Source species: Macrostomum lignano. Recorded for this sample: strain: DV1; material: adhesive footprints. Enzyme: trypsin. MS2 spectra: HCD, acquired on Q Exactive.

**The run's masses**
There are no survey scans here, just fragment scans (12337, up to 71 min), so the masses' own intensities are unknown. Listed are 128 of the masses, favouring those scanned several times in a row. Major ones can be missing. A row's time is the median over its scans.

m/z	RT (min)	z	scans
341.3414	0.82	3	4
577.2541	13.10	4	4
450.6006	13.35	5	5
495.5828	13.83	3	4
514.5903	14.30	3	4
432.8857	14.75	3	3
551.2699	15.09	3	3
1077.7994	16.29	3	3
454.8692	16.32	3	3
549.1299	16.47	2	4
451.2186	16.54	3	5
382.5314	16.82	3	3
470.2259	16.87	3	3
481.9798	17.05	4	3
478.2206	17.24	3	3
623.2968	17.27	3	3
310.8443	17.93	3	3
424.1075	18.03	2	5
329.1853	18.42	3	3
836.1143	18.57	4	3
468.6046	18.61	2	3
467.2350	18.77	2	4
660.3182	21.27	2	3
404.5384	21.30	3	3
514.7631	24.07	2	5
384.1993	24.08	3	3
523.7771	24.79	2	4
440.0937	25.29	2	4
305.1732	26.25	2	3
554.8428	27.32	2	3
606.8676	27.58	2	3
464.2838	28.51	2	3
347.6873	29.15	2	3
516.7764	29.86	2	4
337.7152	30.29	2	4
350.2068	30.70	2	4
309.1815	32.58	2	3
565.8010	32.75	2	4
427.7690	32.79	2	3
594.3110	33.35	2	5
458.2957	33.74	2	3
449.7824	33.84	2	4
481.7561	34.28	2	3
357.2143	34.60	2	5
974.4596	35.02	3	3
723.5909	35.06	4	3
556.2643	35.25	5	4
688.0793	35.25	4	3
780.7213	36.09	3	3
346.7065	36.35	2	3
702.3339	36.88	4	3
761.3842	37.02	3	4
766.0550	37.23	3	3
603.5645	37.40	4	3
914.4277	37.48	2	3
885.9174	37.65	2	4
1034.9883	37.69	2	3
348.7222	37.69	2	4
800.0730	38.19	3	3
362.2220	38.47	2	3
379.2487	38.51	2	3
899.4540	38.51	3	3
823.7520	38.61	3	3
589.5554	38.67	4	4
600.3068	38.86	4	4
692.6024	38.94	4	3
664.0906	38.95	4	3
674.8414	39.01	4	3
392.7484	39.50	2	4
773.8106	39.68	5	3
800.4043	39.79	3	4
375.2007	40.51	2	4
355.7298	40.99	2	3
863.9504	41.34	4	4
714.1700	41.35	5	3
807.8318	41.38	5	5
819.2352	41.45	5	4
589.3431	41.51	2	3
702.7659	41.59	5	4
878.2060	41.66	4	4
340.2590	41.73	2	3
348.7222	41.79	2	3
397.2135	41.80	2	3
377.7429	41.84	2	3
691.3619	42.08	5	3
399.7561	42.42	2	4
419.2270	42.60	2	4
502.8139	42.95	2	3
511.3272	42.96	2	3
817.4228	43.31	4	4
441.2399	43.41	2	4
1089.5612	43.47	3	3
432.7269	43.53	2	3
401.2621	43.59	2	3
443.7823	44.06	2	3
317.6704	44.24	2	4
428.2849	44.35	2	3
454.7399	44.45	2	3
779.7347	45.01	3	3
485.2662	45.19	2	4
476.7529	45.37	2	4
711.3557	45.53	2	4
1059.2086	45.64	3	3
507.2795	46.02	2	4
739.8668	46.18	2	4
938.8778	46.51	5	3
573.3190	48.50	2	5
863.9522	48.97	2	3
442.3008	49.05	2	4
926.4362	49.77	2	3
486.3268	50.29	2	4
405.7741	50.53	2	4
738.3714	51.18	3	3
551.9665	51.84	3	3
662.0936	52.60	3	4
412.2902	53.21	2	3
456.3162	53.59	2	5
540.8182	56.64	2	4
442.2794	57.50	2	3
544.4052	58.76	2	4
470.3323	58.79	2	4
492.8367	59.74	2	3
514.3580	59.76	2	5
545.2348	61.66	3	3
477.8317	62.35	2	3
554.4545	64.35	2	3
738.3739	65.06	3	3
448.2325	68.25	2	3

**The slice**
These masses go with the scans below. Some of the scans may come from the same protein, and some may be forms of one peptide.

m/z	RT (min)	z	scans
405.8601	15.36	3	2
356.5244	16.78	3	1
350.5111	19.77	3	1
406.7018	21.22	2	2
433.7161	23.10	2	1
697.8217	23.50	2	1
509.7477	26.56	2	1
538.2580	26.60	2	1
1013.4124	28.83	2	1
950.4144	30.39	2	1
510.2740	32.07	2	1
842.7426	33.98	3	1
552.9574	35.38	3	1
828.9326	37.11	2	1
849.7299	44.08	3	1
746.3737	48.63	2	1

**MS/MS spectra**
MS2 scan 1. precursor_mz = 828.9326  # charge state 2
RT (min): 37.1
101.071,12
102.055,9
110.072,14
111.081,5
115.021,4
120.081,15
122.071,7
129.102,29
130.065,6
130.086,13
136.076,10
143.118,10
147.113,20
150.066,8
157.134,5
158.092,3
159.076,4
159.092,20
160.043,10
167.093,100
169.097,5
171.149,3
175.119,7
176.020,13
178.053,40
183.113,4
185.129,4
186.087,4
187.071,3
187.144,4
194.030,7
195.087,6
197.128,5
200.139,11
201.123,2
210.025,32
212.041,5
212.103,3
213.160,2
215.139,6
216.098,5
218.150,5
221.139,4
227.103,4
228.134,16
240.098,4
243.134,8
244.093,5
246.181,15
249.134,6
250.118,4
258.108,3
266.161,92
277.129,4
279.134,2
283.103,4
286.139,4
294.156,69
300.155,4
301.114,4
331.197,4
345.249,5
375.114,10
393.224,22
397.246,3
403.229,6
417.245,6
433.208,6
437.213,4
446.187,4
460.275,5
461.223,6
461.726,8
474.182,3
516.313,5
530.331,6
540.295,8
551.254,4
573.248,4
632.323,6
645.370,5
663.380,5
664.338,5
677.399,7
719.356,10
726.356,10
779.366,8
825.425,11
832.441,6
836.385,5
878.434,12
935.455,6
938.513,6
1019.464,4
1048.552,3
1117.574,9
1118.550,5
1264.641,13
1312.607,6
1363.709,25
Leading candidate: H[Carbamidomethyl]VVFGEVISGDDVVK - about even or [Carbamidomethyl]-HVVFGEVISGDDVVK - about even
Protein: peptidylprolyl isomerase (A0A1I8I3L9)
Labelled peaks (best match): 102.055 -> Imm-E | 110.072 -> Imm-H | 120.081 -> Imm-F | 129.102 -> y1-H2O | 130.086 -> y1-NH3 | 147.113 -> y1 | 159.076 -> int(GE-CO) | 167.093 -> a1 | 183.113 -> int(IS-H2O) | 187.071 -> int(GE) | 201.123 -> int(IS) | 213.160 -> int(VI) | 246.181 -> y2 | 266.161 -> a2 | 286.139 -> int(GEV) | 294.156 -> b2 | 345.249 -> y3 | 375.114 -> int(SGDD) | 393.224 -> b3 | 433.208 -> int(VFGE) | 460.275 -> y4 | 540.295 -> b4 | 632.323 -> y6 | 719.356 -> y7 | 726.356 -> b6 | 825.425 -> b7 | 832.441 -> y8 | 938.513 -> b8 | 1117.574 -> y11 | 1264.641 -> y12 | 1312.607 -> b12 | 1363.709 -> y13

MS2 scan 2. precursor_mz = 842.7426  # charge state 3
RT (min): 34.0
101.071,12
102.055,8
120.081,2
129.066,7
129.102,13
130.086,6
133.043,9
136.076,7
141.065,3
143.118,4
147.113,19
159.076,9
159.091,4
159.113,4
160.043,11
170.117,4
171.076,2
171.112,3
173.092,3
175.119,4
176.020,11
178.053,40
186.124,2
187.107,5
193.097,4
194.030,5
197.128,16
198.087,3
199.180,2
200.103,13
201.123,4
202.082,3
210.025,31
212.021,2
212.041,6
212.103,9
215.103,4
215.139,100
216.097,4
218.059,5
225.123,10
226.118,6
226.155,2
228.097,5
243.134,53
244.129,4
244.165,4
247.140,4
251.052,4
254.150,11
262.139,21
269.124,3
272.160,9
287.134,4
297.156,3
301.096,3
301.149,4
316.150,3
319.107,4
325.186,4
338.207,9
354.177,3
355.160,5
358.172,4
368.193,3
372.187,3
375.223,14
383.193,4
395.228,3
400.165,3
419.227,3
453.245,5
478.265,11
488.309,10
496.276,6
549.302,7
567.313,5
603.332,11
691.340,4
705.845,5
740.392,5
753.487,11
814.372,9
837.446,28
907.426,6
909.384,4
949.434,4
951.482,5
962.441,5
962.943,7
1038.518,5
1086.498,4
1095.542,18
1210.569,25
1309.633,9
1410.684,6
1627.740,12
Leading candidate: EILGTAQSVGC[Carbamidomethyl]TVDGSNPHDIIDK - almost certain
Protein: GPN-loop GTPase 3 (A0A1I8I3L8)
Labelled peaks: 101.071 -> Imm-Q | 102.055 -> a1 | 129.102 -> y1-H2O | 130.086 -> y1-NH3 | 133.043 -> Imm-C(cam) | 141.065 -> int(GT-H2O) | 143.118 -> int(LG-CO) | 147.113 -> y1 | 159.076 -> int(GT) | 159.113 -> int(SV-CO) | 171.112 -> int(LG) | 173.092 -> int(TA) | 187.107 -> int(SV) | 198.087 -> int(QS-H2O) | 200.103 -> int(AQ) | 201.123 -> int(TV) | 202.082 -> int(SN) | 212.103 -> int(NP) | 215.103 -> int(VD) | 215.139 -> a2 | 216.097 -> int(QS) | 218.059 -> int(GC[Carbamidomethyl]) | 225.123 -> b2-H2O | 243.134 -> b2 | 244.129 -> y2-H2O | 254.150 -> int(LGT-H2O) | 262.139 -> y2 | 269.124 -> int(AQS-H2O) | 272.160 -> int(LGT) | 287.134 -> int(AQS) | 301.096 -> int(GC[Carbamidomethyl]T-H2O) | 301.149 -> int(TAQ) | 316.150 -> int(TVD) | 319.107 -> int(GC[Carbamidomethyl]T) | 338.207 -> b3-H2O | 358.172 -> int(GTAQ) | 372.187 -> int(QSVG) | 375.223 -> y3 | 395.228 -> b4-H2O | 419.227 -> y7^2 | 488.309 -> y4 | 496.276 -> b5-H2O | 567.313 -> b6-H2O | 603.332 -> y5 | 691.340 -> int(PHDIID) | 705.845 -> y13^2 | 740.392 -> y6 | 814.372 -> y15^2 | 837.446 -> y7 | 907.426 -> y17^2 | 951.482 -> y8 | 962.441 -> b19^2 | 962.943 -> y18-NH3^2 | 1038.518 -> y9 | 1095.542 -> y10 | 1210.569 -> y11 | 1309.633 -> y12 | 1410.684 -> y13 | 1627.740 -> y15

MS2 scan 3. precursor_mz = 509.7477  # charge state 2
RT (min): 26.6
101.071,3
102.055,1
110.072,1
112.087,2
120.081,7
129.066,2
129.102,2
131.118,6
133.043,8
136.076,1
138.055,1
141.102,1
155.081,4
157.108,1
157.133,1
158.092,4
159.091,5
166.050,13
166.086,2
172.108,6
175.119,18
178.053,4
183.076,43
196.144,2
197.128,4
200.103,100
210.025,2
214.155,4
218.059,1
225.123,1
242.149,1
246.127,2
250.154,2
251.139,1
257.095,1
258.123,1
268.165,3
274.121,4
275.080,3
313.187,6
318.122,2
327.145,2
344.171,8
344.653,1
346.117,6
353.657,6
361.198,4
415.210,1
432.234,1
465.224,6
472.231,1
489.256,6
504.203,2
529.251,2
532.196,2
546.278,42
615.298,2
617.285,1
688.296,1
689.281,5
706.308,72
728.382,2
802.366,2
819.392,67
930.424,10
Leading candidate: AQIC[Carbamidomethyl]GGAWR - almost certain
Protein: WSC domain-containing protein (BOX15_Mlig032065g1, A0A267G580)
Labelled peaks: 101.071 -> Imm-Q | 112.087 -> Imm-R-NH3 | 129.066 -> int(GA) | 133.043 -> Imm-C(cam) | 157.108 -> y1-H2O | 158.092 -> y1-NH3 | 159.091 -> Imm-W | 172.108 -> a2 | 175.119 -> y1 | 183.076 -> b2-NH3 | 200.103 -> b2 | 214.155 -> int(QI-CO) | 218.059 -> int(C[Carbamidomethyl]G) | 242.149 -> int(QI) | 246.127 -> int(IC[Carbamidomethyl]-CO) | 258.123 -> int(AW) | 274.121 -> int(IC[Carbamidomethyl]) | 275.080 -> int(C[Carbamidomethyl]GG) | 313.187 -> b3 | 344.171 -> y2-NH3 | 346.117 -> int(C[Carbamidomethyl]GGA) | 353.657 -> y6^2 | 361.198 -> y2 | 415.210 -> y3-NH3 | 432.234 -> y3 | 472.231 -> y4-NH3 | 489.256 -> y4 | 529.251 -> y5-NH3 | 546.278 -> y5 | 689.281 -> y6-NH3 | 706.308 -> y6 | 802.366 -> y7-NH3 | 819.392 -> y7 | 930.424 -> y8-NH3

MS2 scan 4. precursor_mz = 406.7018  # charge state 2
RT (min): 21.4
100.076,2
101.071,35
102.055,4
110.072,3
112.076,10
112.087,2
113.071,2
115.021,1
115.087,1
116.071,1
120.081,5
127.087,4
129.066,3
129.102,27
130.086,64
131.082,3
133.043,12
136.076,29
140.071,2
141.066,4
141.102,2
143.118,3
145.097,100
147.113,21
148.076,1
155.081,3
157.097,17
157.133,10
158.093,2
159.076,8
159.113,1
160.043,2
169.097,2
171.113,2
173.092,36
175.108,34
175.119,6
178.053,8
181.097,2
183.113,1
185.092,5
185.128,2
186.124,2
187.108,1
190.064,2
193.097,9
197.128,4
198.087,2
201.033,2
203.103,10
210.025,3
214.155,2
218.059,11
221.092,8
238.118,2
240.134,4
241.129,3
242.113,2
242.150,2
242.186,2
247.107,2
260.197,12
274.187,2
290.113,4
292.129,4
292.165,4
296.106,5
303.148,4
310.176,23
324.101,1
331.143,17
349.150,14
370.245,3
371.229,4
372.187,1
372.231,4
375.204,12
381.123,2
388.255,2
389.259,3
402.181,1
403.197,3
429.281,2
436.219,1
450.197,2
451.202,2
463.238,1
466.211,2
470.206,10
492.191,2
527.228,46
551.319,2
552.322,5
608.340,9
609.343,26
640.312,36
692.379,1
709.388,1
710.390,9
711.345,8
Leading candidate: TAIGC[Carbamidomethyl]YK - almost certain
Protein: WSC domain-containing protein (BOX15_Mlig032065g1, A0A267G580)
Labelled peaks: 129.102 -> y1-H2O | 130.086 -> y1-NH3 | 133.043 -> Imm-C(cam) | 136.076 -> Imm-Y | 143.118 -> int(IG-CO) | 145.097 -> a2 | 147.113 -> y1 | 155.081 -> b2-H2O | 157.133 -> int(AI-CO) | 171.113 -> int(IG) | 173.092 -> b2 | 185.128 -> int(AI) | 190.064 -> int(GC[Carbamidomethyl]-CO) | 218.059 -> int(GC[Carbamidomethyl]) | 242.150 -> int(AIG) | 292.165 -> y2-H2O | 296.106 -> int(C[Carbamidomethyl]Y-CO) | 310.176 -> y2 | 324.101 -> int(C[Carbamidomethyl]Y) | 331.143 -> int(IGC[Carbamidomethyl]) | 381.123 -> int(GC[Carbamidomethyl]Y) | 402.181 -> int(AIGC[Carbamidomethyl]) | 470.206 -> y3 | 527.228 -> y4 | 640.312 -> y5 | 711.345 -> y6
Probably co-isolated: TTGYQLK [z=2] - 203.103 -> b2 | 260.197 -> y2 | 388.255 -> y3 | 551.319 -> y4 | 608.340 -> y5 | 709.388 -> y6

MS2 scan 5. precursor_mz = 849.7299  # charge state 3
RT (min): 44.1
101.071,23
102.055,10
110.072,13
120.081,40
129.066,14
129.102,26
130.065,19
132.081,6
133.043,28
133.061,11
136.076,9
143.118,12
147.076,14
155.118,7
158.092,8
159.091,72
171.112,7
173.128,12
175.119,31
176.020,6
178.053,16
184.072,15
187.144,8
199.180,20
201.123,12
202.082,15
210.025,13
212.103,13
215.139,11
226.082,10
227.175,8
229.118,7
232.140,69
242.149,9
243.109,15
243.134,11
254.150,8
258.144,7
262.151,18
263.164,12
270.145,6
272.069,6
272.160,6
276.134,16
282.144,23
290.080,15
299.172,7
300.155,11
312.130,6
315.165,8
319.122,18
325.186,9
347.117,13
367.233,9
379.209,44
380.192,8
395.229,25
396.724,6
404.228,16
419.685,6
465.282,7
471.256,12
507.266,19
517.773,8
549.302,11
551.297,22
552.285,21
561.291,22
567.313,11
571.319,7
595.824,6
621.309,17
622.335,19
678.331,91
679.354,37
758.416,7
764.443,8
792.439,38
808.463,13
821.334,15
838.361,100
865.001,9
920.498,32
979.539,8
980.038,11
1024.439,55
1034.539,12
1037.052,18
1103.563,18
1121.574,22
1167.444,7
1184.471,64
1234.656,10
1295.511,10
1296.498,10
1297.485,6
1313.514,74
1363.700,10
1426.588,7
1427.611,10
Leading candidate: KGFAFAGLQNSIEC[Carbamidomethyl]WC[Carbamidomethyl]GNQFGR - almost certain
Protein: WSC domain-containing protein (BOX15_Mlig032065g1, A0A267G580)
Labelled peaks: 101.071 -> Imm-Q | 102.055 -> Imm-E | 120.081 -> Imm-F | 129.066 -> int(AG) | 133.043 -> Imm-C(cam) | 143.118 -> int(GL-CO) | 158.092 -> y1-NH3 | 159.091 -> Imm-W | 171.112 -> int(GL) | 173.128 -> int(SI-CO) | 175.119 -> y1 | 184.072 -> int(NS-H2O) | 201.123 -> int(SI) | 202.082 -> int(NS) | 215.139 -> int(IE-CO) | 232.140 -> y2 | 242.149 -> int(LQ) | 243.109 -> int(QN) | 243.134 -> int(IE) | 272.069 -> int(EC[Carbamidomethyl]-H2O) | 276.134 -> int(QF) | 290.080 -> int(EC[Carbamidomethyl]) | 299.172 -> int(GLQ) | 315.165 -> int(NSI) | 319.122 -> int(C[Carbamidomethyl]W-CO) | 347.117 -> int(C[Carbamidomethyl]W) | 379.209 -> y3 | 396.724 -> b8^2 | 404.228 -> b4 | 419.685 -> y7^2 | 507.266 -> y4 | 517.773 -> b10^2 | 551.297 -> b5 | 552.285 -> b11-H2O^2 | 561.291 -> b11^2 | 621.309 -> y5 | 622.335 -> b6 | 678.331 -> y6 | 679.354 -> b7 | 764.443 -> a8 | 792.439 -> b8 | 821.334 -> y7-NH3 | 838.361 -> y7 | 920.498 -> b9 | 1024.439 -> y8 | 1034.539 -> b10 | 1103.563 -> b11-H2O | 1121.574 -> b11 | 1167.444 -> y9-NH3 | 1184.471 -> y9 | 1234.656 -> b12 | 1295.511 -> y10-H2O | 1296.498 -> y10-NH3 | 1313.514 -> y10 | 1363.700 -> b13 | 1426.588 -> y11

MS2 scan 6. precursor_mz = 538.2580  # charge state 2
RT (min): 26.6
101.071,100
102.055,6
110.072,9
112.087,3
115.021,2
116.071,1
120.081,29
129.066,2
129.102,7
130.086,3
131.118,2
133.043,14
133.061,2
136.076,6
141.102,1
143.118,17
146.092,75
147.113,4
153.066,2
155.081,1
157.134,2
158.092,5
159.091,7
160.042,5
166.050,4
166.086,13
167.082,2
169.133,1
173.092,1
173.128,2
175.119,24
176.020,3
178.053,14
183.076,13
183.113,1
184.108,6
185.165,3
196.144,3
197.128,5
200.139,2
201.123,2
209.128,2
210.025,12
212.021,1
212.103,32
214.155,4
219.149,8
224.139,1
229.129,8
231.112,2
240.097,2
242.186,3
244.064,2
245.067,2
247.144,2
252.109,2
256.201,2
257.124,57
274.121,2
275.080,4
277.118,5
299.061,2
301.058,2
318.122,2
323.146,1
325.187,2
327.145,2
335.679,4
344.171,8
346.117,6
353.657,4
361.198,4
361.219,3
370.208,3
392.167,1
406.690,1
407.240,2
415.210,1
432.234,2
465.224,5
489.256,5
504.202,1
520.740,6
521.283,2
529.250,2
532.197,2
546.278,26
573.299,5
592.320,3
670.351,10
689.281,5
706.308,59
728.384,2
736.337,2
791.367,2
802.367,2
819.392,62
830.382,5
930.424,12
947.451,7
Against scan 3, the neutral mass is about 57.02 Da heavier. The peaks in common include scan 3's y1, y2, y3, y4, y5, y6, y6^2 and y7. Moved by the same mass: that scan's b2 to 257.124, b3 to 370.208.
Leading candidate: [Carbamidomethyl]-AQIC[Carbamidomethyl]GGAWR - highly likely
Protein: WSC domain-containing protein (BOX15_Mlig032065g1, A0A267G580)
Labelled peaks: 101.071 -> a1 | 112.087 -> Imm-R-NH3 | 129.066 -> b1 | 133.043 -> Imm-C(cam) | 158.092 -> y1-NH3 | 159.091 -> Imm-W | 175.119 -> y1 | 229.129 -> a2 | 240.097 -> b2-NH3 | 257.124 -> b2 | 274.121 -> int(IC[Carbamidomethyl]) | 275.080 -> int(C[Carbamidomethyl]GG) | 344.171 -> y2-NH3 | 346.117 -> int(C[Carbamidomethyl]GGA) | 353.657 -> y6^2 | 361.198 -> y2 | 370.208 -> b3 | 415.210 -> y3-NH3 | 432.234 -> y3 | 489.256 -> y4 | 529.250 -> precursor-H2O^2 | 546.278 -> y5 | 689.281 -> y6-NH3 | 706.308 -> y6 | 802.367 -> y7-NH3 | 819.392 -> y7 | 930.424 -> y8-NH3 | 947.451 -> y8

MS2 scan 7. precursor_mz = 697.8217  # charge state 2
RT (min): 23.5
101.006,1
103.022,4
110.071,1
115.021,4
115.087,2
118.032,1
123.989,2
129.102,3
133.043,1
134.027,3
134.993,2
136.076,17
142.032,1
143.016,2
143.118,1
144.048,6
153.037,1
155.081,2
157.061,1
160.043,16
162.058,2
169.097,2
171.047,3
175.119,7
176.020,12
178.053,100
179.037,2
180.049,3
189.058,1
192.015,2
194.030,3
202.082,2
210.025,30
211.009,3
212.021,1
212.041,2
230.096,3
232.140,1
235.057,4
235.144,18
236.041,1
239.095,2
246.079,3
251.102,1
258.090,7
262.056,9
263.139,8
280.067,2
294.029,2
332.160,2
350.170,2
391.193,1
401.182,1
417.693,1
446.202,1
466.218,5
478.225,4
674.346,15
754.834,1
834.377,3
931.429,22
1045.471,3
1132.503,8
Leading candidate: VYSNPC[Carbamidomethyl]PVSTDR - almost certain
Protein: K Homology domain-containing protein (BOX15_Mlig033523g1, A0A267GC81)
Labelled peaks: 133.043 -> Imm-C(cam) | 136.076 -> Imm-Y | 175.119 -> y1 | 235.144 -> a2 | 263.139 -> b2 | 332.160 -> b3-H2O | 350.170 -> b3 | 391.193 -> y3 | 417.693 -> y7^2 | 446.202 -> b4-H2O | 466.218 -> y8^2 | 478.225 -> y4 | 674.346 -> y6 | 834.377 -> y7 | 931.429 -> y8 | 1045.471 -> y9 | 1132.503 -> y10

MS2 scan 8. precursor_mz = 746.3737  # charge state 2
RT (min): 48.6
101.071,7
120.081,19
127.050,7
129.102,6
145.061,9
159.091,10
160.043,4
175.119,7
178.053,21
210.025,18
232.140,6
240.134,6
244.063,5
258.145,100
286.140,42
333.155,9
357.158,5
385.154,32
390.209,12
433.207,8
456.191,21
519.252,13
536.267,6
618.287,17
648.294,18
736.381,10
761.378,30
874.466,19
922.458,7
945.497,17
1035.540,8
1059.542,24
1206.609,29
Leading candidate: [Carbamidomethyl]-DLFNALLEESAGR - more likely than not
Protein: K Homology domain-containing protein (BOX15_Mlig033523g1, A0A267GC81), if the peptide is right
Labelled peaks: 120.081 -> Imm-F | 145.061 -> a1 | 175.119 -> y1 | 232.140 -> y2 | 258.145 -> a2 | 286.140 -> b2 | 333.155 -> int(FNA) | 390.209 -> y4 | 433.207 -> b3 | 519.252 -> y5 | 618.287 -> b5 | 648.294 -> y6 | 761.378 -> y7 | 874.466 -> y8 | 945.497 -> y9 | 1059.542 -> y10 | 1206.609 -> y11

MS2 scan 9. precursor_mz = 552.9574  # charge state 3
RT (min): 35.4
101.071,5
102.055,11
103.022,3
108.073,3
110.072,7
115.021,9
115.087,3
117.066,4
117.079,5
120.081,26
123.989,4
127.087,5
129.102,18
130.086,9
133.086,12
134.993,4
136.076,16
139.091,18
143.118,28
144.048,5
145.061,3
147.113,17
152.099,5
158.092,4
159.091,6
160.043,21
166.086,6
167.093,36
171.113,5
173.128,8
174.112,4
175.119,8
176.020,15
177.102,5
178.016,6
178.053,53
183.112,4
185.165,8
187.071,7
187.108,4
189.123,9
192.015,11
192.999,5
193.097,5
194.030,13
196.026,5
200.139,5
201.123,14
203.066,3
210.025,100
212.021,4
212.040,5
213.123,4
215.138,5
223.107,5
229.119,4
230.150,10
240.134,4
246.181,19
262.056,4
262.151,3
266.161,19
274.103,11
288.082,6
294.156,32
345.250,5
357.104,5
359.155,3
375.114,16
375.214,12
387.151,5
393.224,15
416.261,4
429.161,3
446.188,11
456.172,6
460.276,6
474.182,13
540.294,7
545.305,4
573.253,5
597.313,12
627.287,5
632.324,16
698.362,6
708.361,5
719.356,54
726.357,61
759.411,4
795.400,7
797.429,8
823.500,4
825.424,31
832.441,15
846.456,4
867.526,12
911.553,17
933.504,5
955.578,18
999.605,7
Leading candidate: H[Carbamidomethyl]VVFGEVISGDDVVK - less likely or [Carbamidomethyl]-HVVFGEVISGDDVVK - less likely
Protein: peptidylprolyl isomerase (A0A1I8I3L9), if the peptide is right
Labelled peaks (best match): 102.055 -> Imm-E | 110.072 -> Imm-H | 120.081 -> Imm-F | 129.102 -> y1-H2O | 130.086 -> y1-NH3 | 147.113 -> y1 | 167.093 -> a1 | 173.128 -> y3^2 | 246.181 -> y2 | 266.161 -> a2 | 288.082 -> int(GDD) | 294.156 -> b2 | 345.250 -> y3 | 375.114 -> int(SGDD) | 375.214 -> b3-H2O | 387.151 -> int(GDDV) | 393.224 -> b3 | 460.276 -> y4 | 540.294 -> b4 | 597.313 -> b5 | 632.324 -> y6 | 698.362 -> a6 | 719.356 -> y7 | 726.357 -> b6 | 797.429 -> a7 | 825.424 -> b7 | 832.441 -> y8

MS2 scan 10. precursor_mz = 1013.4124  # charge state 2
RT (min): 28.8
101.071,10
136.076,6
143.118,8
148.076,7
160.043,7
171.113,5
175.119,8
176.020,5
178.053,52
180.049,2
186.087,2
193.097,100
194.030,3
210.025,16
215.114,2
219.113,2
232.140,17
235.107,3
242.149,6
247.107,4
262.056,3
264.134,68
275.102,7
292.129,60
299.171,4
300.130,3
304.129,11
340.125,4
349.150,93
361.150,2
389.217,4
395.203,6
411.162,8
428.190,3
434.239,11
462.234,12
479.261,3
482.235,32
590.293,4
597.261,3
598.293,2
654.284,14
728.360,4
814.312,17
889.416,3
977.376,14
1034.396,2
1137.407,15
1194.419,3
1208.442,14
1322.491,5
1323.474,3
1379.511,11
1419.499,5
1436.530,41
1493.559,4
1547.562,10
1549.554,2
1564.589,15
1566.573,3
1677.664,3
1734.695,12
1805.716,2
Leading candidate: [Carbamidomethyl]-YAGLQGGNAC[Carbamidomethyl]YC[Carbamidomethyl]GDSYGR - highly likely
Protein: WSC domain-containing protein (BOX15_Mlig032065g1, A0A267G580)
Labelled peaks: 101.071 -> Imm-Q | 136.076 -> Imm-Y | 143.118 -> int(GL-CO) | 171.113 -> int(GL) | 175.119 -> y1 | 186.087 -> int(QG) | 193.097 -> a1 | 215.114 -> y2-NH3 | 232.140 -> y2 | 242.149 -> int(LQ) | 264.134 -> a2 | 292.129 -> b2 | 299.171 -> int(GLQ) | 300.130 -> int(GGNA) | 349.150 -> b3 | 395.203 -> y3 | 434.239 -> a4 | 462.234 -> b4 | 482.235 -> y4 | 590.293 -> b5 | 597.261 -> y5 | 654.284 -> y6 | 814.312 -> y7 | 889.416 -> b9 | 977.376 -> y8 | 1137.407 -> y9 | 1208.442 -> y10 | 1322.491 -> y11 | 1379.511 -> y12 | 1419.499 -> y13-NH3 | 1436.530 -> y13 | 1547.562 -> y14-NH3 | 1564.589 -> y14 | 1677.664 -> y15 | 1734.695 -> y16 | 1805.716 -> y17

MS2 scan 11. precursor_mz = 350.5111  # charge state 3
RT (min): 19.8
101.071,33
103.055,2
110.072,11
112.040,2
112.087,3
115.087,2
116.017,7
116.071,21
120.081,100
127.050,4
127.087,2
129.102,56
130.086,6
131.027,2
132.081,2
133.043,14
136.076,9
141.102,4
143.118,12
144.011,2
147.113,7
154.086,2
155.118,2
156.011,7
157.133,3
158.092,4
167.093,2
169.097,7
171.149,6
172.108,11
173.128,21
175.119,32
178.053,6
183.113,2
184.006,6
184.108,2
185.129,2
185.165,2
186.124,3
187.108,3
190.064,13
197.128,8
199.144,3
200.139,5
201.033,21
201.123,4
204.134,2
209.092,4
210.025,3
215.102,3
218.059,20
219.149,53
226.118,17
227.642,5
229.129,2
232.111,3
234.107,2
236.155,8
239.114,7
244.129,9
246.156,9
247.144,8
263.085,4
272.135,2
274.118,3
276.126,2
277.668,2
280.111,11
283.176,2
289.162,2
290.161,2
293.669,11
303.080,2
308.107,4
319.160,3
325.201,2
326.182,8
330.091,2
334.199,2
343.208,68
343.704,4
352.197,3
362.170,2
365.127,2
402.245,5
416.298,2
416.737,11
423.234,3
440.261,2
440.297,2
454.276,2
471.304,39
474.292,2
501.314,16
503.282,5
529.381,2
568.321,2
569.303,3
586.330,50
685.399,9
Leading candidate: GC[Carbamidomethyl]FVDKPAR - almost certain
Protein: WSC domain-containing protein (BOX15_Mlig032065g1, A0A267G580)
Labelled peaks: 112.087 -> Imm-R-NH3 | 120.081 -> Imm-F | 133.043 -> Imm-C(cam) | 141.102 -> int(PA-CO) | 158.092 -> y1-NH3 | 169.097 -> int(PA) | 172.108 -> y3^2 | 175.119 -> y1 | 187.108 -> int(VD-CO) | 190.064 -> a2 | 215.102 -> int(VD) | 218.059 -> b2 | 219.149 -> int(FV-CO) | 227.642 -> y4-NH3^2 | 229.129 -> y2-NH3 | 236.155 -> y4^2 | 244.129 -> int(DK) | 246.156 -> y2 | 247.144 -> int(FV) | 280.111 -> int(C[Carbamidomethyl]F-CO) | 293.669 -> y5^2 | 308.107 -> int(C[Carbamidomethyl]F) | 325.201 -> y3-H2O | 326.182 -> y3-NH3 | 334.199 -> y6-H2O^2 | 343.208 -> y3 | 362.170 -> int(FVD) | 365.127 -> b3 | 416.737 -> y7^2 | 454.276 -> y4-NH3 | 471.304 -> y4 | 568.321 -> y5-H2O | 569.303 -> y5-NH3 | 586.330 -> y5 | 685.399 -> y6

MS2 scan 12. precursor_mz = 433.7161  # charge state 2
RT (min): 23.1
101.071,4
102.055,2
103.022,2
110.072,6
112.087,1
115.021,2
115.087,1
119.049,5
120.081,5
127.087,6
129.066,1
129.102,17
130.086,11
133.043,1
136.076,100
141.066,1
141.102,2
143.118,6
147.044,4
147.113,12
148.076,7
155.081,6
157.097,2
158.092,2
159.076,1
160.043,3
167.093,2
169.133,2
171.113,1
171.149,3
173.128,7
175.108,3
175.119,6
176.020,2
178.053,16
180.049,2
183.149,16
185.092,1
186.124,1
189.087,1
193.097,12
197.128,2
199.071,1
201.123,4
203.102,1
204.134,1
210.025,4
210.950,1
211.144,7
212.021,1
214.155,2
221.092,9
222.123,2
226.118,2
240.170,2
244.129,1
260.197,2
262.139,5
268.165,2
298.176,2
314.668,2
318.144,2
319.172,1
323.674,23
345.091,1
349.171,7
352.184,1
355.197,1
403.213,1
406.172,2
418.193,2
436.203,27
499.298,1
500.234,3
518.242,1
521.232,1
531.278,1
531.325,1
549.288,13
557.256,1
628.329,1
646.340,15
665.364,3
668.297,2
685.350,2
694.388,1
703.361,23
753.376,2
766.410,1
Leading candidate: YGPLSSDK - almost certain
Protein: WSC domain-containing protein (BOX15_Mlig032065g1, A0A267G580)
Labelled peaks: 127.087 -> int(GP-CO) | 129.102 -> y1-H2O | 130.086 -> y1-NH3 | 136.076 -> Imm-Y | 147.113 -> y1 | 155.081 -> int(GP) | 173.128 -> int(LS-CO) | 183.149 -> int(PL-CO) | 193.097 -> a2 | 201.123 -> int(LS) | 211.144 -> int(PL) | 221.092 -> b2 | 244.129 -> y2-H2O | 262.139 -> y2 | 268.165 -> int(GPL) | 298.176 -> int(PLS) | 314.668 -> y6-H2O^2 | 318.144 -> b3 | 323.674 -> y6^2 | 349.171 -> y3 | 352.184 -> y7^2 | 355.197 -> int(GPLS) | 418.193 -> y4-H2O | 436.203 -> y4 | 500.234 -> int(PLSSD) | 531.278 -> y5-H2O | 549.288 -> y5 | 628.329 -> y6-H2O | 646.340 -> y6 | 685.350 -> y7-H2O | 703.361 -> y7

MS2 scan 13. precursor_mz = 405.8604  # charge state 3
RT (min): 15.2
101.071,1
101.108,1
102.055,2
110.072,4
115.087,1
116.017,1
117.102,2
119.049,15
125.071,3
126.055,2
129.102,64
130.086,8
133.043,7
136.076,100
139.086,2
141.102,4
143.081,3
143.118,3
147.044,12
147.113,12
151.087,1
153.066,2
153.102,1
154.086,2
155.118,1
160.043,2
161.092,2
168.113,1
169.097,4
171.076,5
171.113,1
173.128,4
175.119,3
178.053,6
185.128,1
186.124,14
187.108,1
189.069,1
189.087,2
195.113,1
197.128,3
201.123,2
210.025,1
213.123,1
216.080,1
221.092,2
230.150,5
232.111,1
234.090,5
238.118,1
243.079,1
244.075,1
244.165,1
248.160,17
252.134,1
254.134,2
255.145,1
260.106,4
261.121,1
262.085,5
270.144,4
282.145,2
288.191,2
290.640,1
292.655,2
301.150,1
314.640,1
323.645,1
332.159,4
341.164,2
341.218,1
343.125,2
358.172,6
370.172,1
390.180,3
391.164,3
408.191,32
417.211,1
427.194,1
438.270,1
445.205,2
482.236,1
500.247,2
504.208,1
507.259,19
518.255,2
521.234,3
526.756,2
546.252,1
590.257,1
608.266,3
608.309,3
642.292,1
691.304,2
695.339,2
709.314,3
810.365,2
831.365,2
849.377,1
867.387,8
Leading candidate: YGKGDSTVC[Carbamidomethyl]TK - almost certain
Protein: WSC domain-containing protein (BOX15_Mlig032065g1, A0A267G580)
Labelled peaks: 101.108 -> Imm-K | 129.102 -> y1-H2O | 130.086 -> y1-NH3 | 133.043 -> Imm-C(cam) | 136.076 -> Imm-Y | 147.113 -> y1 | 161.092 -> int(ST-CO) | 171.076 -> int(ST-H2O) | 173.128 -> int(TV-CO) | 186.124 -> int(GK) | 189.087 -> int(ST) | 201.123 -> int(TV) | 221.092 -> b2 | 230.150 -> y2-H2O | 232.111 -> int(VC[Carbamidomethyl]-CO) | 234.090 -> int(C[Carbamidomethyl]T-CO) | 244.075 -> int(C[Carbamidomethyl]T-H2O) | 248.160 -> y2 | 254.134 -> y4^2 | 260.106 -> int(VC[Carbamidomethyl]) | 261.121 -> b5^2 | 262.085 -> int(C[Carbamidomethyl]T) | 301.150 -> int(KGD) | 332.159 -> b3-NH3 | 358.172 -> int(GKGD) | 390.180 -> y3-H2O | 391.164 -> y3-NH3 | 408.191 -> y3 | 504.208 -> b5-NH3 | 507.259 -> y4 | 521.234 -> b5 | 526.756 -> y10^2 | 590.257 -> b6-H2O | 608.266 -> b6 | 608.309 -> y5 | 691.304 -> b7-H2O | 695.339 -> y6 | 709.314 -> b7 | 810.365 -> y7 | 849.377 -> y8-H2O | 867.387 -> y8

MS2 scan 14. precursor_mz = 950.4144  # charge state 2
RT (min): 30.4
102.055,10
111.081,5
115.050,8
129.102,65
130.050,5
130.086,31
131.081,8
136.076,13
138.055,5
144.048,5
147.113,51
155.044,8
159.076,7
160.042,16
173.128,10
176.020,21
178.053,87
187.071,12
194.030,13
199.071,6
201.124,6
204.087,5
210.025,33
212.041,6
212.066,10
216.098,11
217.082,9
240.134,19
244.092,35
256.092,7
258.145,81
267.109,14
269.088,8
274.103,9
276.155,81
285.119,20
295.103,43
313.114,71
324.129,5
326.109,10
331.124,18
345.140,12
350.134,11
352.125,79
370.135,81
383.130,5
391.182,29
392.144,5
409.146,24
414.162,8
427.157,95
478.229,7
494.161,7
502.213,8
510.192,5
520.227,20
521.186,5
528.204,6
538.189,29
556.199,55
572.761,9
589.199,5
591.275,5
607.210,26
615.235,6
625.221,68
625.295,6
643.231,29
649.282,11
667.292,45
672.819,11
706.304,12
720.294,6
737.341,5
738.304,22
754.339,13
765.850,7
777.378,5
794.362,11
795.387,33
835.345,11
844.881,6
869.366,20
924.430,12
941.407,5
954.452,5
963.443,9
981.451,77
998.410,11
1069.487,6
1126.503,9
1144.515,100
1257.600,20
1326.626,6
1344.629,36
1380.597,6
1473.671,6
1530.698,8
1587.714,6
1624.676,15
Leading candidate: GN[Ammonia-loss]GTGGESIYGEKFEDEK - more likely than not
Protein: peptidylprolyl isomerase (A0A1I8I3L9), if the peptide is right
Labelled peaks: 102.055 -> Imm-E | 115.050 -> int(GG) | 129.102 -> y1-H2O | 130.086 -> y1-NH3 | 131.081 -> int(GT-CO) | 136.076 -> Imm-Y | 147.113 -> y1 | 155.044 -> b2 | 159.076 -> int(GT) | 173.128 -> int(SI-CO) | 187.071 -> int(GE) | 199.071 -> int(ES-H2O) | 201.124 -> int(SI) | 212.066 -> b3 | 216.098 -> int(GTG) | 217.082 -> int(ES) | 244.092 -> int(GGE) | 256.092 -> int(N[Ammonia-loss]GT) | 258.145 -> y2-H2O | 274.103 -> int(GES) | 276.155 -> y2 | 285.119 -> a4 | 295.103 -> b4-H2O | 313.114 -> b4 | 331.124 -> int(GGES) | 345.140 -> int(TGGE) | 350.134 -> int(YGE) | 352.125 -> b5-H2O | 370.135 -> b5 | 391.182 -> y3 | 392.144 -> int(FED) | 409.146 -> b6-H2O | 427.157 -> b6 | 478.229 -> int(YGEK) | 502.213 -> y4-H2O | 520.227 -> y4 | 521.186 -> int(FEDE) | 528.204 -> a7 | 538.189 -> b7-H2O | 556.199 -> b7 | 572.761 -> y9^2 | 615.235 -> a8 | 625.221 -> b8-H2O | 643.231 -> b8 | 649.282 -> y5-H2O | 667.292 -> y5 | 672.819 -> y11^2 | 737.341 -> y12^2 | 738.304 -> b9-H2O | 765.850 -> y13^2 | 777.378 -> y6-H2O | 794.362 -> y14^2 | 795.387 -> y6 | 844.881 -> y15^2 | 924.430 -> y7 | 941.407 -> precursor-H2O^2 | 963.443 -> y8-H2O | 981.451 -> y8 | 1126.503 -> y9-H2O | 1144.515 -> y9 | 1257.600 -> y10 | 1326.626 -> y11-H2O | 1344.629 -> y11 | 1380.597 -> b14 | 1473.671 -> y12 | 1530.698 -> y13 | 1587.714 -> y14 | 1624.676 -> b16

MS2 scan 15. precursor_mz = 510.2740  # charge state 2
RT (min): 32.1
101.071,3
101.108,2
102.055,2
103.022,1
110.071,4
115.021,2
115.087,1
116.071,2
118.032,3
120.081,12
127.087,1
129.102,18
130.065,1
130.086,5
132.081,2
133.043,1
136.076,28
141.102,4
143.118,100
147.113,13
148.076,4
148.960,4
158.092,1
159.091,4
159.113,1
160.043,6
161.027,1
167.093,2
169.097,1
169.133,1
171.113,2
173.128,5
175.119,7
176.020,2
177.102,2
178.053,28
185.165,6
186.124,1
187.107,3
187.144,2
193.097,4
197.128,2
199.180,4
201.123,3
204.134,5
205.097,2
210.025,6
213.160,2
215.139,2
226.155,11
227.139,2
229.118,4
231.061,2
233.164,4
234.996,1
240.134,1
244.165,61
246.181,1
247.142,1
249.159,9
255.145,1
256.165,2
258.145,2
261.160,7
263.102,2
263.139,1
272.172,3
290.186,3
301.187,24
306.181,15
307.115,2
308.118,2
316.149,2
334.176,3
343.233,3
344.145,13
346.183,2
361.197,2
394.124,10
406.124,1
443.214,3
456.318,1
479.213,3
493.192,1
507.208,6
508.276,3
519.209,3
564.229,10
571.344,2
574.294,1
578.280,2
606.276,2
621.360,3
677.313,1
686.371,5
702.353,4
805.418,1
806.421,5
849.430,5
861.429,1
Leading candidate: [Carbamidomethyl]-LYDDLVPK - highly likely
Protein: peptidylprolyl isomerase (A0A1I8I3L9)
Labelled peaks: 101.108 -> Imm-K | 129.102 -> y1-H2O | 130.086 -> y1-NH3 | 136.076 -> Imm-Y | 143.118 -> a1 | 147.113 -> y1 | 169.133 -> int(VP-CO) | 171.113 -> b1 | 185.165 -> int(LV-CO) | 197.128 -> int(VP) | 201.123 -> int(DL-CO) | 213.160 -> int(LV) | 226.155 -> y2-H2O | 227.139 -> y2-NH3 | 229.118 -> int(DL) | 231.061 -> int(DD) | 244.165 -> y2 | 306.181 -> a2 | 334.176 -> b2 | 343.233 -> y3 | 344.145 -> int(DDL) | 394.124 -> int(YDD) | 443.214 -> int(DDLV) | 456.318 -> y4 | 507.208 -> int(YDDL) | 564.229 -> b4 | 571.344 -> y5 | 677.313 -> b5 | 686.371 -> y6 | 849.430 -> y7

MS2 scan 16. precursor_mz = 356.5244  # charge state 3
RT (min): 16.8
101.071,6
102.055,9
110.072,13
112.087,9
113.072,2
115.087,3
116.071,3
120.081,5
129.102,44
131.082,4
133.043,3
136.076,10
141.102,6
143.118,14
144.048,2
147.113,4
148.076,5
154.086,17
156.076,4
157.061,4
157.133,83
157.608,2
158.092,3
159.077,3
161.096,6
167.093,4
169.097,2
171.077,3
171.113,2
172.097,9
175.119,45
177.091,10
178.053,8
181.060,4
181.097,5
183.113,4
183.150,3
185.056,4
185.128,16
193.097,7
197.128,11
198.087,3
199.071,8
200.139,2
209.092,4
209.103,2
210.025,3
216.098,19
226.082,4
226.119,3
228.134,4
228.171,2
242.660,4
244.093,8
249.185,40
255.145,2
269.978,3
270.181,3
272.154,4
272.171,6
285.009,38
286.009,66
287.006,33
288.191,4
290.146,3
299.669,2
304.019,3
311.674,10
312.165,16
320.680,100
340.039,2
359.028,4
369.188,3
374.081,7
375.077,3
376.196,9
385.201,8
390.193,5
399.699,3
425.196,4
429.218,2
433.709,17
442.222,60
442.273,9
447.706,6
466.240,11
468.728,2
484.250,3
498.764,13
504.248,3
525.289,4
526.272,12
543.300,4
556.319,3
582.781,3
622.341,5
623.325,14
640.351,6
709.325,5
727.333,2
Leading candidate: ALNEPPRDR - almost certain
Protein: GPN-loop GTPase 3 (A0A1I8I3L8)
Labelled peaks: 102.055 -> Imm-E | 112.087 -> Imm-R-NH3 | 157.133 -> a2 | 158.092 -> y1-NH3 | 175.119 -> y1 | 185.128 -> b2 | 200.139 -> int(LN-CO) | 216.098 -> int(NE-CO) | 226.082 -> int(NE-H2O) | 228.134 -> int(LN) | 244.093 -> int(NE) | 272.154 -> y4^2 | 290.146 -> y2 | 311.674 -> y5-H2O^2 | 312.165 -> y5-NH3^2 | 320.680 -> y5^2 | 369.188 -> int(PRD) | 376.196 -> y6-H2O^2 | 385.201 -> y6^2 | 429.218 -> y3-NH3 | 433.709 -> y7-NH3^2 | 442.222 -> y7^2 | 466.240 -> int(PPRD) | 498.764 -> y8^2 | 525.289 -> y4-H2O | 526.272 -> y4-NH3 | 543.300 -> y4 | 622.341 -> y5-H2O | 623.325 -> y5-NH3 | 640.351 -> y5

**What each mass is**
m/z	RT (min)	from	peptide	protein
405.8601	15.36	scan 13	YGKGDSTVC[Carbamidomethyl]TK	WSC domain-containing protein (A0A267G580)
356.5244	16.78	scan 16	ALNEPPRDR	GPN-loop GTPase 3 (A0A1I8I3L8)
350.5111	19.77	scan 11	GC[Carbamidomethyl]FVDKPAR	WSC domain-containing protein (A0A267G580)
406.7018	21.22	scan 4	TAIGC[Carbamidomethyl]YK	WSC domain-containing protein (A0A267G580)
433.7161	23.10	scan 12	YGPLSSDK	WSC domain-containing protein (A0A267G580)
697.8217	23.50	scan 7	VYSNPC[Carbamidomethyl]PVSTDR	K Homology domain-containing protein (A0A267GC81)
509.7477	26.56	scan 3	AQIC[Carbamidomethyl]GGAWR	WSC domain-containing protein (A0A267G580)
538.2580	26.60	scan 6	[Carbamidomethyl]-AQIC[Carbamidomethyl]GGAWR	WSC domain-containing protein (A0A267G580)
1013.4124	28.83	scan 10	[Carbamidomethyl]-YAGLQGGNAC[Carbamidomethyl]YC[Carbamidomethyl]GDSYGR	WSC domain-containing protein (A0A267G580)
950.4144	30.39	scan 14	GN[Ammonia-loss]GTGGESIYGEKFEDEK (uncertain)	peptidylprolyl isomerase (A0A1I8I3L9), if the peptide is right
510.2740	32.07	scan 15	[Carbamidomethyl]-LYDDLVPK	peptidylprolyl isomerase (A0A1I8I3L9)
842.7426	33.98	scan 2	EILGTAQSVGC[Carbamidomethyl]TVDGSNPHDIIDK	GPN-loop GTPase 3 (A0A1I8I3L8)
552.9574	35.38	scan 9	H[Carbamidomethyl]VVFGEVISGDDVVK (only a guess)	peptidylprolyl isomerase (A0A1I8I3L9), if the peptide is right
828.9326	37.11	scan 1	H[Carbamidomethyl]VVFGEVISGDDVVK (site uncertain)	peptidylprolyl isomerase (A0A1I8I3L9)
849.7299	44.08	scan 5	KGFAFAGLQNSIEC[Carbamidomethyl]WC[Carbamidomethyl]GNQFGR	WSC domain-containing protein (A0A267G580)
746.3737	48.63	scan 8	[Carbamidomethyl]-DLFNALLEESAGR (uncertain)	K Homology domain-containing protein (A0A267GC81), if the peptide is right

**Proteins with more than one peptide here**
- Scans 1 and 15: 2 peptides of peptidylprolyl isomerase (A0A1I8I3L9). These scans cover residues 22-29 and 131-145 of its 330 residues. Scans 9 and 14 may belong here too.
- Scans 2 and 16: 2 peptides of GPN-loop GTPase 3 (A0A1I8I3L8). These scans cover residues 84-92 and 131-154 of its 466 residues.
- Scans 3, 4, 5, 6, 10, 11, 12 and 13: 7 peptides of WSC domain-containing protein (BOX15_Mlig032065g1, A0A267G580). These scans cover residues 1010-1018, 1080-1088, 1102-1108, 1140-1168 and 1380-1409 of its 1483 residues.